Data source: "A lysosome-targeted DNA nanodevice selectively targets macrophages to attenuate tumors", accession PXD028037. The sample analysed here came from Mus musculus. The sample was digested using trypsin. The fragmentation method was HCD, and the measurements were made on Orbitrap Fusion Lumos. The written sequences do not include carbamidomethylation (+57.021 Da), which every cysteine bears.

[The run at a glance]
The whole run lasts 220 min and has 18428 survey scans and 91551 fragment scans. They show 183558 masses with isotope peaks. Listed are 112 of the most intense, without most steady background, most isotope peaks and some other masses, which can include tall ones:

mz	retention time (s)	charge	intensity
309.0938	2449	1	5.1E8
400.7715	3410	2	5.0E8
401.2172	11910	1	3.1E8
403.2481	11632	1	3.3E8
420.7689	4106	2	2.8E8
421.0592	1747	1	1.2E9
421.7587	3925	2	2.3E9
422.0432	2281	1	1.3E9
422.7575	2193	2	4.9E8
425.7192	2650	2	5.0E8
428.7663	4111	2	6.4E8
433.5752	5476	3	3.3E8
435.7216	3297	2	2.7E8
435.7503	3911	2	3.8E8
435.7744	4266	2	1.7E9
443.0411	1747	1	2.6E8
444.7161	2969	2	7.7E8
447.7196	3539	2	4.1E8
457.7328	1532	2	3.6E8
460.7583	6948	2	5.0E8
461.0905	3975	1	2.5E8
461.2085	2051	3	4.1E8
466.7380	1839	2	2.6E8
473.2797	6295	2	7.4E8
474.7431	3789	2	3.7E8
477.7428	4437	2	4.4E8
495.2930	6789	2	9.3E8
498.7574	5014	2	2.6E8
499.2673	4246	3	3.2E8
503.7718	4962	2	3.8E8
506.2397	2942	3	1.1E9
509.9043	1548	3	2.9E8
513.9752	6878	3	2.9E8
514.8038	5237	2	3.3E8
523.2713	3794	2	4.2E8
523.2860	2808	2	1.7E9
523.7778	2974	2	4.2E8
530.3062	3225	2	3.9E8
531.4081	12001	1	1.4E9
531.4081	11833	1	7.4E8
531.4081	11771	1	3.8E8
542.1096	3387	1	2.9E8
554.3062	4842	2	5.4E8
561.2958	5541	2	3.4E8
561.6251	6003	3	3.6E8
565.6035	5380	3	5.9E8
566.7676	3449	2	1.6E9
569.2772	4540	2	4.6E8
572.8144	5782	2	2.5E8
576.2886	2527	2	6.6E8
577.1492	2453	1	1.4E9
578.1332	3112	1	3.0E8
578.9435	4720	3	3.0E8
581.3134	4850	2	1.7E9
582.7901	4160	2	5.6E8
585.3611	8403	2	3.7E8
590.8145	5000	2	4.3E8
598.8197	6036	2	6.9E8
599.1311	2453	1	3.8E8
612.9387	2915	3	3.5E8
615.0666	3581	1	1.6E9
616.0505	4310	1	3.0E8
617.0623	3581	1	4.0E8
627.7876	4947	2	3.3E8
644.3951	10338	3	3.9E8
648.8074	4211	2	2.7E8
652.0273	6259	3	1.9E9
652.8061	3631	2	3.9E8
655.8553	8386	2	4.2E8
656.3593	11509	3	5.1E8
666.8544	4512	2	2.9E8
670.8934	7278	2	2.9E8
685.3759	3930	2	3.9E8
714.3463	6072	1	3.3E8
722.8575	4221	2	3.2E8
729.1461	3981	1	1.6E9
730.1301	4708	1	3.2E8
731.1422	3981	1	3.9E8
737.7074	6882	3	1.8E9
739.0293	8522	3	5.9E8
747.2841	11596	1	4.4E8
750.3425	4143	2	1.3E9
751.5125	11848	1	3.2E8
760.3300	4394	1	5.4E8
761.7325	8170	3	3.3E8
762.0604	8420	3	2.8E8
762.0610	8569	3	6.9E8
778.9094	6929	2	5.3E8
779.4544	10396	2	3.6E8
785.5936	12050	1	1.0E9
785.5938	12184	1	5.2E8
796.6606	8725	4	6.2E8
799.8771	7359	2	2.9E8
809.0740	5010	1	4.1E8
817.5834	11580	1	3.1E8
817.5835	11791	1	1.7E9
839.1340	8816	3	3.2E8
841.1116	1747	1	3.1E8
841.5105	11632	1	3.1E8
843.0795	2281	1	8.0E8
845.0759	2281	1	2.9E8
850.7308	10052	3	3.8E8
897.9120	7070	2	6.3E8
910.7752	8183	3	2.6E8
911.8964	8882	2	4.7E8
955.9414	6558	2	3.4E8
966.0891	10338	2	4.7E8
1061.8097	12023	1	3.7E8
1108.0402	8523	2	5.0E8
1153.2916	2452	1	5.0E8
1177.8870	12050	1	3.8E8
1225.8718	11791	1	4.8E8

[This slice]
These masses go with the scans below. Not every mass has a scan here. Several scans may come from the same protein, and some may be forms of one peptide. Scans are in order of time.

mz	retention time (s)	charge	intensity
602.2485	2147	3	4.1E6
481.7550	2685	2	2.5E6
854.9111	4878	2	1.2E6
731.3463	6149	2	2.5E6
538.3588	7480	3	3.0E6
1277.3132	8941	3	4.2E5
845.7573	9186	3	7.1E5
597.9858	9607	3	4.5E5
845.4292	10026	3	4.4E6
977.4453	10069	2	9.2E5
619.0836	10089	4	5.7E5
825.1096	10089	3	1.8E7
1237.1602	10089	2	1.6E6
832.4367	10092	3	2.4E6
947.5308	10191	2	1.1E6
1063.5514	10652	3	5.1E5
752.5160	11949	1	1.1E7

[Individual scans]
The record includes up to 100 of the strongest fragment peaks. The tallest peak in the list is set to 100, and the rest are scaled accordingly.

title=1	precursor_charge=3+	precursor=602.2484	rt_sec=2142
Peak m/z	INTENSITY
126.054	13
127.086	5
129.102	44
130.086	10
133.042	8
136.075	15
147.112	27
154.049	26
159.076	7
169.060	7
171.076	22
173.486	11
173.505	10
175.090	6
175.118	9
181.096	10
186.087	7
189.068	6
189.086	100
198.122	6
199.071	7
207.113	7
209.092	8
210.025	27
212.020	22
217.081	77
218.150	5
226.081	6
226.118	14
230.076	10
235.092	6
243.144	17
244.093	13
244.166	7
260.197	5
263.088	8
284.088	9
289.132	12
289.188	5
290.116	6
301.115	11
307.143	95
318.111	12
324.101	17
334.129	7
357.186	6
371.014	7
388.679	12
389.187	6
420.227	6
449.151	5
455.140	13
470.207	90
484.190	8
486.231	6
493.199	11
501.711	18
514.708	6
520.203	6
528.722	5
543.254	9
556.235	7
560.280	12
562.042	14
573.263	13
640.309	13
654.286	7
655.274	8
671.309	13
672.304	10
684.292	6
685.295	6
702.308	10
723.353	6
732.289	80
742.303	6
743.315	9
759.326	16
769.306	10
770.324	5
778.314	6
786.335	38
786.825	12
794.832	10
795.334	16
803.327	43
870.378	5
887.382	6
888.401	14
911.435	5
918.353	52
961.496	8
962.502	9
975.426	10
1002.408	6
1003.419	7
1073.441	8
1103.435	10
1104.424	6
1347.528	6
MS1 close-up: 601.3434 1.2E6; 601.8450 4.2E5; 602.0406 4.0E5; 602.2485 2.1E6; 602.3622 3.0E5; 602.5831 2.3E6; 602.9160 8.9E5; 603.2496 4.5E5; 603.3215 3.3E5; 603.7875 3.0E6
Putative IDs: {"SENKNEGQDAMMYCK": "99%"}
From: Neuroplastin (Nptn, P97300)
Peaks accounted for: y1-H2O at 129.10; y1-NH3 at 130.09; imm C(cam) at 133.04; imm Y at 136.08; y1 at 147.11; GQ internal at 186.09; a2 at 189.09; b2-H2O at 199.07; b2 at 217.08; EN-H2O internal at 226.08; MM-CO internal at 235.09; NK internal at 243.14; EN internal at 244.09; MM internal at 263.09; y2-H2O at 289.13; y2-NH3 at 290.12; NEG internal at 301.12; y2 at 307.14; DAM internal at 318.11; YC internal at 324.10; NKN internal at 357.19; DAMM internal at 449.15; MYC internal at 455.14; y3 at 470.21; ENKN internal at 486.23; b9-NH3++ at 493.20; b9++ at 501.71; y8-H2O++ at 514.71; b10-NH3++ at 528.72; b5-NH3 at 556.24; b5 at 573.26; b6-H2O at 684.29; b6 at 702.31; y5 at 732.29; b7-NH3 at 742.30; b7 at 759.33; y13++ at 794.83; y13++ 13C at 795.33; y6 at 803.33; b8 at 887.38; y7 at 918.35; b9 at 1002.41; b9 13C at 1003.42; b10 at 1073.44; y9 at 1103.44

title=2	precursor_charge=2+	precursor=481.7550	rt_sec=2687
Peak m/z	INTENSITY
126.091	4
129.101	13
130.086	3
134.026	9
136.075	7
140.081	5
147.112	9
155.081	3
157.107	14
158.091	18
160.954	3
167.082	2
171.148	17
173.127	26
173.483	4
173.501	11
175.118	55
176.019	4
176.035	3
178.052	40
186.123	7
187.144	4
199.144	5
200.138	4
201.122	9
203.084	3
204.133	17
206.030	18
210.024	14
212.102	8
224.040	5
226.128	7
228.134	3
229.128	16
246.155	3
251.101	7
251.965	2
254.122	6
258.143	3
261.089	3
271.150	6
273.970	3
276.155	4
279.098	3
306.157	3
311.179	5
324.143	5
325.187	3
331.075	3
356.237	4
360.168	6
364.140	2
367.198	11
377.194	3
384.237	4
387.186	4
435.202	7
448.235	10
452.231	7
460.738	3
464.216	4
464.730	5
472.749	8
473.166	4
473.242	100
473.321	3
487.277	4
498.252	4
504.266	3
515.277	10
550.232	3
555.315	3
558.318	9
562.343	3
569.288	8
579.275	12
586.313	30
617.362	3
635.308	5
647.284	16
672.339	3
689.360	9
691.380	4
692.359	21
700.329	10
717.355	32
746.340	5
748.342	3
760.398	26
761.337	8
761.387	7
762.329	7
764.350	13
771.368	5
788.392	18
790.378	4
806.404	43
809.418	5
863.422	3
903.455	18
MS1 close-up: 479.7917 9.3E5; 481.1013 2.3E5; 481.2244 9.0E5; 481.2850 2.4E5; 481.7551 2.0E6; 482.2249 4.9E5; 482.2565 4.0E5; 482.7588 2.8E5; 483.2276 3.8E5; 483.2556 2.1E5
Putative IDs: {"RNLMAMAR": "99%"}
From: Synaptic vesicle membrane protein VAT-1 homolog (Vat1, Q62465)
Peaks accounted for: y1-H2O at 157.11; y1-NH3 at 158.09; y1 at 175.12; NL-CO internal at 200.14; MA internal at 203.08; NL internal at 228.13; y2-NH3 at 229.13; y2 at 246.16; b2-NH3 at 254.12; b4++ at 258.14; b2 at 271.15; a3 at 356.24; y3-NH3 at 360.17; y3 at 377.19; b3 at 384.24; y4 at 448.24; precursor-H2O++ at 472.75; precursor-NH3++ at 473.24; b4-NH3 at 498.25; b4 at 515.28; a5 at 558.32; b5-NH3 at 569.29; y5 at 579.28; b5 at 586.31; a6 at 689.36; y6 at 692.36; b6-NH3 at 700.33; b6 at 717.36; a7 at 760.40; b7-NH3 at 771.37; b7 at 788.39; y7 at 806.40

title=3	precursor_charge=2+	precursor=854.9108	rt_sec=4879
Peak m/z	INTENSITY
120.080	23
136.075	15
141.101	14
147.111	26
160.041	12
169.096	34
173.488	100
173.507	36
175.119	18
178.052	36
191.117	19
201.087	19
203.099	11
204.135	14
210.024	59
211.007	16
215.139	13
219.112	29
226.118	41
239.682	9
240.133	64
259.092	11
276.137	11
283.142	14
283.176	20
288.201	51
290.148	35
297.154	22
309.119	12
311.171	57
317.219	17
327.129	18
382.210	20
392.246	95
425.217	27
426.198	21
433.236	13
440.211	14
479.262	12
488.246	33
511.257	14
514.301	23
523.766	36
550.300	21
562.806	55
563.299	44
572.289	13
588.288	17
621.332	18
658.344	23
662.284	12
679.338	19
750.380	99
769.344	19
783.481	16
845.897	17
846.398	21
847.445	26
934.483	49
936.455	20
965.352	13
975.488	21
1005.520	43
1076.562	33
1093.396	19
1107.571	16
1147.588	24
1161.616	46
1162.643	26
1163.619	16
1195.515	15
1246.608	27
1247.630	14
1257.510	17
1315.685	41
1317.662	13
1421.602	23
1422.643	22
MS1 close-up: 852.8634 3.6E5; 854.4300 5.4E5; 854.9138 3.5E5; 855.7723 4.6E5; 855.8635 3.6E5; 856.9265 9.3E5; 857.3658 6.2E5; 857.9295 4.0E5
Putative IDs: {"(pyro)-QSQEEPEDLRPEIR": "90%"}
From: Bcl-2-like protein 11 (Bcl2l11, O54918)
Peaks accounted for: y1 at 175.12; y2 at 288.20; b3-H2O at 309.12; b3 at 327.13; y4 at 514.30; y9++ at 562.81; y6 at 783.48; precursor-H2O++ at 845.90; precursor-NH3++ at 846.40; y9-NH3 at 1107.57; b10 at 1195.52; b12 at 1421.60

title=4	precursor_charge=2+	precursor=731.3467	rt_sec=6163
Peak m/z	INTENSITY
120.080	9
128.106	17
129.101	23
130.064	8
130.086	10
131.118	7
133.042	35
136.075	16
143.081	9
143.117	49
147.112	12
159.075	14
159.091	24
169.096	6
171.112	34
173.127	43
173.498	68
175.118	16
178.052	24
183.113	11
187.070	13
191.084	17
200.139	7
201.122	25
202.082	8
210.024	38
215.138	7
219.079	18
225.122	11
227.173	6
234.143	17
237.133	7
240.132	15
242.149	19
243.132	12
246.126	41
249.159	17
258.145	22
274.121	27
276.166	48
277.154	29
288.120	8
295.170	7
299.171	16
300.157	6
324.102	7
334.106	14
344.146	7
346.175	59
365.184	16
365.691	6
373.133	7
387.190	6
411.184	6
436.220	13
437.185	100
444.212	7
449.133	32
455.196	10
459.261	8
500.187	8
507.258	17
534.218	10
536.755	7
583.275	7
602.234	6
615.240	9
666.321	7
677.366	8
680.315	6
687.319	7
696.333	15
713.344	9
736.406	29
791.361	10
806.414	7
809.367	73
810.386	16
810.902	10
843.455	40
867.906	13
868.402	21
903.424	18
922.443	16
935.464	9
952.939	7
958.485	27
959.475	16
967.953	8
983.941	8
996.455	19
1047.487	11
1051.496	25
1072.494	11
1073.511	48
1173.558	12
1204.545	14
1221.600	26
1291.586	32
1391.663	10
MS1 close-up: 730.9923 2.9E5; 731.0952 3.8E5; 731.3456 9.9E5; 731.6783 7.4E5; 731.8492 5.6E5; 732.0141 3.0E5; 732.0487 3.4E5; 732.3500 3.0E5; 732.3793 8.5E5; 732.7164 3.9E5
Putative IDs: {"AVSMDDIPIEDTR": "99%"}
From: CapZ-interacting protein (Rcsd1, Q3UZA1)
Peaks accounted for: a2 at 143.12; b2 at 171.11; y1 at 175.12; b3-H2O at 240.13; b3 at 258.15; y2 at 276.17; SMD internal at 334.11; DDI internal at 344.15; y6++ at 365.69; SMDD internal at 449.13; y12-NH3++ at 687.32; y6-NH3 at 713.34; y7 at 843.46; y8 at 958.49; y9 at 1073.51; y10 at 1204.55; y11 at 1291.59

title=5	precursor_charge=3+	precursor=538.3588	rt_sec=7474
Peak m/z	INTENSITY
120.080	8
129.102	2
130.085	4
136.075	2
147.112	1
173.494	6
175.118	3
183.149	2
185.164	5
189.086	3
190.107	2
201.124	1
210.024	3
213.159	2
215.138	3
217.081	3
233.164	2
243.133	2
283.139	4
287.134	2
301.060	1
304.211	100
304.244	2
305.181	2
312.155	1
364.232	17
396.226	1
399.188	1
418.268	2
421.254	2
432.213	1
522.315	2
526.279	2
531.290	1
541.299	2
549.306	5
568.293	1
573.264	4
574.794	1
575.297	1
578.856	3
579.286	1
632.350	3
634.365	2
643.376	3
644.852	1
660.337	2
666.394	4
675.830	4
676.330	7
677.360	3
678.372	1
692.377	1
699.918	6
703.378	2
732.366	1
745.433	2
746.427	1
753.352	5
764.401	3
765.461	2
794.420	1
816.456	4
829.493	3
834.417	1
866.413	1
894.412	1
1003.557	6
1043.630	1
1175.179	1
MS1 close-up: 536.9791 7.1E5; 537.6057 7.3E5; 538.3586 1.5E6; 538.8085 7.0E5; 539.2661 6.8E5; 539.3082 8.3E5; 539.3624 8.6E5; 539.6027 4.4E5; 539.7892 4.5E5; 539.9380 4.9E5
Putative IDs: unknown

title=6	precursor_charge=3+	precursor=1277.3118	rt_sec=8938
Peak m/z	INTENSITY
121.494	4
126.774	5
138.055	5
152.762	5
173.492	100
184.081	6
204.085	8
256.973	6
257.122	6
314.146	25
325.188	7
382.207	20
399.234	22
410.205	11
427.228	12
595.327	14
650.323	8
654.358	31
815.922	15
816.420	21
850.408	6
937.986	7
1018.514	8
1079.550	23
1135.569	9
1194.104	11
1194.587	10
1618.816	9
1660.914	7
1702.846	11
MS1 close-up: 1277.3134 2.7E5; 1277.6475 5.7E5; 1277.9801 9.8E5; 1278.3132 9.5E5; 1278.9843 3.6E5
Putative IDs: {"AGQGIPAPPEASPTAVPEPSTPFPPVLASGMSHPPPTSR": "60%"}
From: UV excision repair protein RAD23 homolog A (Rad23a, P54726), if the peptide is right
Peaks accounted for: b3 at 257.12; b4 at 314.15; a5 at 399.23; b5-NH3 at 410.21; b5 at 427.23; b7 at 595.33; y6 at 654.36; y16++ at 815.92; y16++ 13C at 816.42; y18++ at 937.99

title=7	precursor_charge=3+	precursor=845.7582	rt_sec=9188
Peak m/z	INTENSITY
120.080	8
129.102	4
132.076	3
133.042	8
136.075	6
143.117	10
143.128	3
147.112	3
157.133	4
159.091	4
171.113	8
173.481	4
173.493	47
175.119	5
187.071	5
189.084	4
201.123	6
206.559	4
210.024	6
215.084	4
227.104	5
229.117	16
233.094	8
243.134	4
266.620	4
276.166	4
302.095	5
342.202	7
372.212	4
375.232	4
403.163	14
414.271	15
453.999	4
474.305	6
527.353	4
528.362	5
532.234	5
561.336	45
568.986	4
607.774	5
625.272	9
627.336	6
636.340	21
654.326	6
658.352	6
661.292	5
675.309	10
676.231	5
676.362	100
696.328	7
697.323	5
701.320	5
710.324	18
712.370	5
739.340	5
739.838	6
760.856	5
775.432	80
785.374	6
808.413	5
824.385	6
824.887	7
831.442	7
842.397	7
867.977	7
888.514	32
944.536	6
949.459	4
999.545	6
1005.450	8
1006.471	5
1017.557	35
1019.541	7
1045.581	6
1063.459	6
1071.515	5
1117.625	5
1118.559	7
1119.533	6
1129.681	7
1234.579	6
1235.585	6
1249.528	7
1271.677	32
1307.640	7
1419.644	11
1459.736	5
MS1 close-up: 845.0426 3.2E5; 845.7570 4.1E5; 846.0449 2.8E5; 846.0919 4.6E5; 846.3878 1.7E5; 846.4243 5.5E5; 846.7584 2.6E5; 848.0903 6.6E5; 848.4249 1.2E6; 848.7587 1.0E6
Putative IDs: {"AVCGFHLGYLDGEVELVN(deam)SVVTR": "99%"}
From: Synaptic vesicle membrane protein VAT-1 homolog (Vat1, Q62465)
Peaks accounted for: imm F at 120.08; imm C(cam) at 133.04; imm Y at 136.08; a2 at 143.12; b2 at 171.11; y1 at 175.12; GE internal at 187.07; VT internal at 201.12; LD internal at 229.12; EL internal at 243.13; y2 at 276.17; VEL internal at 342.20; y3 at 375.23; y4 at 474.31; y5 at 561.34; y6-H2O at 658.35; y6 at 676.36; b13-H2O++ at 701.32; b13++ at 710.32; y7 at 775.43; b7 at 785.37; b15++ at 824.39; b15++ 13C at 824.89; b8 at 842.40; y8 at 888.51; y9-H2O at 999.55; b9 at 1005.45; y9 at 1017.56; b10 at 1118.56; b13 at 1419.64

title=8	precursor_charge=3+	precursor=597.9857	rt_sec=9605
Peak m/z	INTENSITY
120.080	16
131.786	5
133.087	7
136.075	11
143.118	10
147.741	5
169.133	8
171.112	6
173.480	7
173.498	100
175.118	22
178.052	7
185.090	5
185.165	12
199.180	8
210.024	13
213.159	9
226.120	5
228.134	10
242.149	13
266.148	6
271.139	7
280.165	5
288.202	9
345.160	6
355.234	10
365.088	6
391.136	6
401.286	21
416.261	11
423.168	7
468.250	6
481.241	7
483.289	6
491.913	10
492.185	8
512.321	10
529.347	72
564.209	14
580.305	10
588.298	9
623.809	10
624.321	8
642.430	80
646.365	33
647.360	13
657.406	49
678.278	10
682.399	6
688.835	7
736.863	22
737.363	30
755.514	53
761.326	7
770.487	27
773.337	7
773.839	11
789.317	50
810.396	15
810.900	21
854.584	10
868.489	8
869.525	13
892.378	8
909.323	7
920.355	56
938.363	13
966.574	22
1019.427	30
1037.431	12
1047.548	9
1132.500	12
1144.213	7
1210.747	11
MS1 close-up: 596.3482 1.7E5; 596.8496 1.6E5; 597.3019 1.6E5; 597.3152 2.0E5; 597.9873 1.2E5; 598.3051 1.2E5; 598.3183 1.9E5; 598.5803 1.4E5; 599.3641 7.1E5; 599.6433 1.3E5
Putative IDs: {"EAEDHPQMVILQLLR": "99%"}
From: Bcl-2-like protein 11 (Bcl2l11, O54918)
Peaks accounted for: y1 at 175.12; y2 at 288.20; ILQ internal at 355.23; y3 at 401.29; y4-NH3 at 512.32; y4 at 529.35; b5-H2O at 564.21; y5 at 642.43; PQMVIL internal at 682.40; y6 at 755.51; b7-H2O at 789.32; y7 at 854.58; b8-H2O at 920.36; b8 at 938.36; b9-H2O at 1019.43; b9 at 1037.43; b10-H2O at 1132.50; y10 at 1210.75

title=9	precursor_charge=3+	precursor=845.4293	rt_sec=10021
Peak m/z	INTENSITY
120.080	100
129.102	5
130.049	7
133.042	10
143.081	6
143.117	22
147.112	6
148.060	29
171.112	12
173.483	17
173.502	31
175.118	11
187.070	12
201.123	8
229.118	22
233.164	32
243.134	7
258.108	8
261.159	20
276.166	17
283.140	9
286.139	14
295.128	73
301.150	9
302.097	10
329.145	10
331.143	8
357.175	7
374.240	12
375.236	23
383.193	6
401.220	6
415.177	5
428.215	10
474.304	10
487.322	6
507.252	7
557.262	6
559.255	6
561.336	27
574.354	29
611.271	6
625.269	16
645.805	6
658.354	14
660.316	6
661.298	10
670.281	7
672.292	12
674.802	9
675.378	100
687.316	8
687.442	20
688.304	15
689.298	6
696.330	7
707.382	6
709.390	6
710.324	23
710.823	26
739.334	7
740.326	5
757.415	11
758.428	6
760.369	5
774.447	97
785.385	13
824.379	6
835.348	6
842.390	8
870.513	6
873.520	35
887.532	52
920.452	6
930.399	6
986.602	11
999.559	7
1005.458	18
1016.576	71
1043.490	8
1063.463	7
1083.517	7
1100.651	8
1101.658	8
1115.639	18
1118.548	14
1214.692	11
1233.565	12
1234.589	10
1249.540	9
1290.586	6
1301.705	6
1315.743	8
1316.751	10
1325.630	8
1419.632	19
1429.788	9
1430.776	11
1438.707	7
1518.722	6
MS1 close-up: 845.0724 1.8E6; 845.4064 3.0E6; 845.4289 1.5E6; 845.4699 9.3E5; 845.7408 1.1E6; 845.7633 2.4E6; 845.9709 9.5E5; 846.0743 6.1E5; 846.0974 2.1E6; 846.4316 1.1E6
Compared with scan 7, the neutral mass is about 0.99 Da lighter. Recurring here: that scan's b13, b13++, b15++, y1, y2, y3, y4 and y5. Shifted by that mass: that scan's y6 to 675.38, y7 to 774.45, y8 to 887.53, y9 to 1016.58.
Putative IDs: {"AVCGFHLGYLDGEVELVNSVVTR": "99%"}
From: Synaptic vesicle membrane protein VAT-1 homolog (Vat1, Q62465)
Peaks accounted for: imm F at 120.08; imm C(cam) at 133.04; a2 at 143.12; b2 at 171.11; y1 at 175.12; GE internal at 187.07; VT internal at 201.12; LD internal at 229.12; EL internal at 243.13; y2 at 276.17; VNS-H2O internal at 283.14; LDG internal at 286.14; VNS internal at 301.15; DGE internal at 302.10; b3 at 331.14; y3 at 375.24; y4 at 474.30; y5 at 561.34; b12++ at 645.81; y6-NH3 at 658.35; b6 at 672.29; y6 at 675.38; b13++ at 710.32; b13++ 13C at 710.82; y7-NH3 at 757.42; y7 at 774.45; b7 at 785.39; b15++ at 824.38; b8 at 842.39; y8-NH3 at 870.51; y8 at 887.53; y9-NH3 at 999.56; b9 at 1005.46; y9 at 1016.58; y10 at 1115.64; b10 at 1118.55; b11 at 1233.57; b12 at 1290.59; y12 at 1301.71; b13 at 1419.63; b14 at 1518.72
Looks chimeric with: AAGEVMEPANLLAEEKDEDLLFE (3+), giving b2 at 143.08; y1 at 148.06; y2 at 295.13; b4 at 329.15; b5 at 428.22; b6 at 559.26; b11 at 1083.52

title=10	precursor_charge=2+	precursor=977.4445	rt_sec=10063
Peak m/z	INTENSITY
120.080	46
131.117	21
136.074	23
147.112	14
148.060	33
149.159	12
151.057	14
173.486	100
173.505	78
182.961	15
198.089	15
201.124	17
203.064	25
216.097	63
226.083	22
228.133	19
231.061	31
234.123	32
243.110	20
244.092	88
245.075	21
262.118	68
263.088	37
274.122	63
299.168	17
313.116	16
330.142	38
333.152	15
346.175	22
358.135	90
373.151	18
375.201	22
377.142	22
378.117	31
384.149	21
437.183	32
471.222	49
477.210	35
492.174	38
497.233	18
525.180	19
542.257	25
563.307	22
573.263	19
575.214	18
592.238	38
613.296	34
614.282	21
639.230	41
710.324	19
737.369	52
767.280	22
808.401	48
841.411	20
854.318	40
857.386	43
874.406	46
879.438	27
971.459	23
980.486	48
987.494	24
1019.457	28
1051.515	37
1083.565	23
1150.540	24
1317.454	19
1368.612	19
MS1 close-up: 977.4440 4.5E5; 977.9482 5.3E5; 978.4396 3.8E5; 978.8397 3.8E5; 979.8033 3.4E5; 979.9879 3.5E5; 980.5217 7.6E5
Putative IDs: {"NENLAANFLLSQNFDDE": "99%"}
From: UV excision repair protein RAD23 homolog A (Rad23a, P54726)
Peaks accounted for: imm F at 120.08; y1 at 148.06; a2 at 216.10; b2-H2O at 226.08; b2 at 244.09; y2-H2O at 245.08; y2 at 263.09; a3 at 330.14; b3 at 358.14; NFL internal at 375.20; y3 at 378.12; b4 at 471.22; SQNF internal at 477.21; NFDD internal at 492.17; y4 at 525.18; b5 at 542.26; b6 at 613.30; y5 at 639.23; b7-NH3 at 710.32; y6 at 767.28; y7 at 854.32; b8-NH3 at 857.39; b8 at 874.41; b9 at 987.49; b10-NH3 at 1083.57

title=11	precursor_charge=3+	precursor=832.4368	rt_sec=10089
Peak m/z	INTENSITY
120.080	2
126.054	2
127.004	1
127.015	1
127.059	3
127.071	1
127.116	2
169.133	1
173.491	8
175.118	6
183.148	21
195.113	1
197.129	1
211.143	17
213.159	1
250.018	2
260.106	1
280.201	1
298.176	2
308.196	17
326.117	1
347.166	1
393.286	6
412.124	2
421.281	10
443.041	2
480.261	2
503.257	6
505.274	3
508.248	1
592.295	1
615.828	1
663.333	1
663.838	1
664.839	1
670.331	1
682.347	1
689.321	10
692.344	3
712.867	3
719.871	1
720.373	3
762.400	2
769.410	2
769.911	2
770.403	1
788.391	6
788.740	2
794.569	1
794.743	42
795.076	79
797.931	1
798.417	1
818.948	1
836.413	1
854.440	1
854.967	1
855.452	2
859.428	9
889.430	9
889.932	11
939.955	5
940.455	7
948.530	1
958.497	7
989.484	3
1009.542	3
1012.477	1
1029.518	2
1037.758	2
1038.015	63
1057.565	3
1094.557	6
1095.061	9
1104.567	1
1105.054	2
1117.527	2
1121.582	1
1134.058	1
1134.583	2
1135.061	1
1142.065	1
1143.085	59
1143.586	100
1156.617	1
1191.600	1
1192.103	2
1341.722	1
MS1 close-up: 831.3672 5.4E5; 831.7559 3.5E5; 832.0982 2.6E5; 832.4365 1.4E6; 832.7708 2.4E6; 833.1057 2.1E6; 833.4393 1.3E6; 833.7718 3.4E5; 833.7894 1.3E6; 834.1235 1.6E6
Putative IDs: {"LPPLPVTPGMEGAGVVVAVGEGVGDR with a sodium ion in place of a proton (+21.982 Da); the site is not settled": "90%"}
From: Synaptic vesicle membrane protein VAT-1 homolog (Vat1, Q62465)
Peaks accounted for: PV-CO internal at 169.13; y1 at 175.12; a2 at 183.15; PP internal at 195.11; PV internal at 197.13; b2 at 211.14; a3 at 280.20; PVT internal at 298.18; b3 at 308.20; y3 at 347.17; a4 at 393.29; b4 at 421.28; y5 at 503.26; y7 at 689.32; y8 at 788.39; y25+++ at 794.74; y25+++ 13C at 795.08; y9 at 859.43; y19++ at 889.43; y19++ 13C at 889.93; y20++ at 939.96; y20++ 13C at 940.46; y10 at 958.50; y21++ at 989.48; y22++ at 1038.02; y11 at 1057.57; y23++ at 1094.56; y23++ 13C at 1095.06; y24++ at 1143.09; y24++ 13C at 1143.59; y25++ at 1191.60; y25++ 13C at 1192.10; y15 at 1341.72

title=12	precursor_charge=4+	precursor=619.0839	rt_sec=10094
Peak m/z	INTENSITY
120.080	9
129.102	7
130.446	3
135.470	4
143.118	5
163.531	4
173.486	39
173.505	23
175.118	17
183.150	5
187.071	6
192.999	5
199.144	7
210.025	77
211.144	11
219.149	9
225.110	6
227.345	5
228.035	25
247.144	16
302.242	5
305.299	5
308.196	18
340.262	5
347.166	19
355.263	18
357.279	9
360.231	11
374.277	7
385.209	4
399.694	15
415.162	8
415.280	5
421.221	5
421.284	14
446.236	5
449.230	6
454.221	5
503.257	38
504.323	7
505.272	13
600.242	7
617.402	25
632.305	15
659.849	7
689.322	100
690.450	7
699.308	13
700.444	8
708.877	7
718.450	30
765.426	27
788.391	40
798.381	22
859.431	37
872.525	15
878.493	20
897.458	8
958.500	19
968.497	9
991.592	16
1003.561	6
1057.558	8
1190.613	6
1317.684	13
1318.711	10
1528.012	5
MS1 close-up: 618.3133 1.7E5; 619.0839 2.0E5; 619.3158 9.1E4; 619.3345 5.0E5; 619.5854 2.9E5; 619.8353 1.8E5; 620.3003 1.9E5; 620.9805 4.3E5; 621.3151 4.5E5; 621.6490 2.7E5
Against scan 11, this peptide measures about 21.98 Da lighter. Shared peaks include that scan's y1, y3, y5, y7, y8, y9, y10 and y11.
Putative IDs: {"LPPLPVTPGMEGAGVVVAVGEGVGDR": "99%"}
From: Synaptic vesicle membrane protein VAT-1 homolog (Vat1, Q62465)
Peaks accounted for: y1 at 175.12; a2 at 183.15; EG internal at 187.07; VV internal at 199.14; b2 at 211.14; b3 at 308.20; y3 at 347.17; PGME internal at 415.16; b4 at 421.28; y4 at 446.24; y5 at 503.26; b6 at 617.40; y6 at 632.31; y7 at 689.32; b7-H2O at 700.44; b7 at 718.45; y8 at 788.39; y9 at 859.43; b9 at 872.53; y10 at 958.50; b10 at 1003.56; y11 at 1057.56; b14 at 1317.68

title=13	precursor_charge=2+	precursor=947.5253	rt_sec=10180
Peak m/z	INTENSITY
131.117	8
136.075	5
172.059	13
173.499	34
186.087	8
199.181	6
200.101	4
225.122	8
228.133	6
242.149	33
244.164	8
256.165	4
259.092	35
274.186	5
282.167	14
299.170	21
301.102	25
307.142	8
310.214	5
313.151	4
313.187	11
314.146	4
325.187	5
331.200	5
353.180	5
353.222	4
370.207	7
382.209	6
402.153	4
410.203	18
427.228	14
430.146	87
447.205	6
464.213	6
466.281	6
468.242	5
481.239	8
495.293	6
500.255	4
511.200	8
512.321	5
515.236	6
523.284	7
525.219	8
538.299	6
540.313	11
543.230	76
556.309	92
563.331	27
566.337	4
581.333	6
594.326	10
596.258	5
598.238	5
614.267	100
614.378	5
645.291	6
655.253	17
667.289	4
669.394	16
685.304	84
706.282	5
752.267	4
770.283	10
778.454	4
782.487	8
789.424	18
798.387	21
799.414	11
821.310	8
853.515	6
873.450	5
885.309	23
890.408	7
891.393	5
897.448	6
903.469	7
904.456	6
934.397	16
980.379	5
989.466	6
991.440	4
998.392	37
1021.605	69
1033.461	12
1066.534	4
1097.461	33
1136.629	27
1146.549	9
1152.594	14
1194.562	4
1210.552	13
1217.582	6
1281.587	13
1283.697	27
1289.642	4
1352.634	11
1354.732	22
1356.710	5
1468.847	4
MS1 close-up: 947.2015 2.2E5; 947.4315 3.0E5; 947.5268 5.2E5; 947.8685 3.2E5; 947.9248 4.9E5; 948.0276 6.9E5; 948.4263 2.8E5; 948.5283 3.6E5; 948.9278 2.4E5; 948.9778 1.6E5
Putative IDs: {"LQANLAFDPAALLPGASPK": "99%"}
From: CapZ-interacting protein (Rcsd1, Q3UZA1)
Peaks accounted for: b2-NH3 at 225.12; b2 at 242.15; y2 at 244.16; AAL internal at 256.17; ANL internal at 299.17; PGAS internal at 313.15; b3 at 313.19; QAN internal at 314.15; y3 at 331.20; ANLA internal at 370.21; b4-NH3 at 410.20; b4 at 427.23; a5 at 512.32; b5-NH3 at 523.28; y6-H2O at 538.30; b5 at 540.31; y6 at 556.31; b6-NH3 at 594.33; y7 at 669.39; y8 at 782.49; y9 at 853.52; b8 at 873.45; y11 at 1021.61; y12 at 1136.63; y13 at 1283.70; y14 at 1354.73

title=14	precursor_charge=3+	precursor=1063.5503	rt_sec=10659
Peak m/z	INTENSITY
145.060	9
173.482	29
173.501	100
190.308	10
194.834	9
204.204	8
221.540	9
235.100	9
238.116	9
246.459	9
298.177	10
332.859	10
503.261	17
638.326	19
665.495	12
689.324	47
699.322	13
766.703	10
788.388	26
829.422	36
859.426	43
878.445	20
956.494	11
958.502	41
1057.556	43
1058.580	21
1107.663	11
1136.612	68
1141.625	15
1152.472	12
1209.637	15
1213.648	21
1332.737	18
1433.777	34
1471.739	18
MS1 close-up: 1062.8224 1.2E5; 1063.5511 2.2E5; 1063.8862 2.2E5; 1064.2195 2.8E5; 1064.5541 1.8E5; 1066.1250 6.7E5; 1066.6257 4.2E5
Compared with scan 12, this peptide measures about 715.32 Da heavier. Shared peaks include scan 12's y5, y7, y8, y9, y10 and y11. Shifted by that mass: that scan's b4 to 1136.61 (b10 here), b6 to 1332.74 (b12 here), b7 to 1433.78 (b13 here).
Putative IDs: {"(pyro)-QGLYDRLPPLPVTPGMEGAGVVVAVGEGVGDR": "90%"}
From: Synaptic vesicle membrane protein VAT-1 homolog (Vat1, Q62465)
Peaks accounted for: PVT internal at 298.18; y5 at 503.26; y7 at 689.32; b6-NH3 at 699.32; y8 at 788.39; b7 at 829.42; y9 at 859.43; y19++ at 878.45; y10 at 958.50; y11 at 1057.56; b10 at 1136.61; y13 at 1213.65; b12 at 1332.74; b13 at 1433.78

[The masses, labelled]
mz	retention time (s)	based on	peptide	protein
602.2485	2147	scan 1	SENKNEGQDAMMYCK	Nptn
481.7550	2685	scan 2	RNLMAMAR	Vat1
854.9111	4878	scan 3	(pyro)-QSQEEPEDLRPEIR	Bcl2l11
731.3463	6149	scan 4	AVSMDDIPIEDTR	Rcsd1
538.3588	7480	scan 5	unlabelled	-
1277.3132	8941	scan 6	AGQGIPAPPEASPTAVPEPSTPFPPVLASGMSHPPPTSR (uncertain)	Rad23a, if the peptide is right
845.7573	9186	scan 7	AVCGFHLGYLDGEVELVN(deam)SVVTR	Vat1
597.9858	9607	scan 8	EAEDHPQMVILQLLR	Bcl2l11
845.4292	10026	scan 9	AVCGFHLGYLDGEVELVNSVVTR	Vat1
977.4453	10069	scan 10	NENLAANFLLSQNFDDE	Rad23a
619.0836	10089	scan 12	LPPLPVTPGMEGAGVVVAVGEGVGDR	Vat1
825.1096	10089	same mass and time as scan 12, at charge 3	LPPLPVTPGMEGAGVVVAVGEGVGDR	Vat1
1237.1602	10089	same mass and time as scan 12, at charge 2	LPPLPVTPGMEGAGVVVAVGEGVGDR	Vat1
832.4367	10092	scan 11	LPPLPVTPGMEGAGVVVAVGEGVGDR with a sodium ion in place of a proton (+21.982 Da) (unlocalised)	Vat1
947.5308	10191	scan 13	LQANLAFDPAALLPGASPK	Rcsd1
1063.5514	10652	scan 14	(pyro)-QGLYDRLPPLPVTPGMEGAGVVVAVGEGVGDR	Vat1
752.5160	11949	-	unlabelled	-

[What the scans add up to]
- Scans 2, 7, 9, 11, 12 and 14: 4 peptides of Synaptic vesicle membrane protein VAT-1 homolog (Vat1, Q62465). These scans cover residues 110-141, 309-316 and 335-357 of its 406 residues.
- Scans 3 and 8: 2 peptides of Bcl-2-like protein 11 (Bcl2l11, O54918). These scans cover residues 132-145 and 172-186 of its 196 residues.
- Scans 4 and 13: 2 peptides of CapZ-interacting protein (Rcsd1, Q3UZA1). These scans cover residues 89-107 and 399-411 of its 412 residues.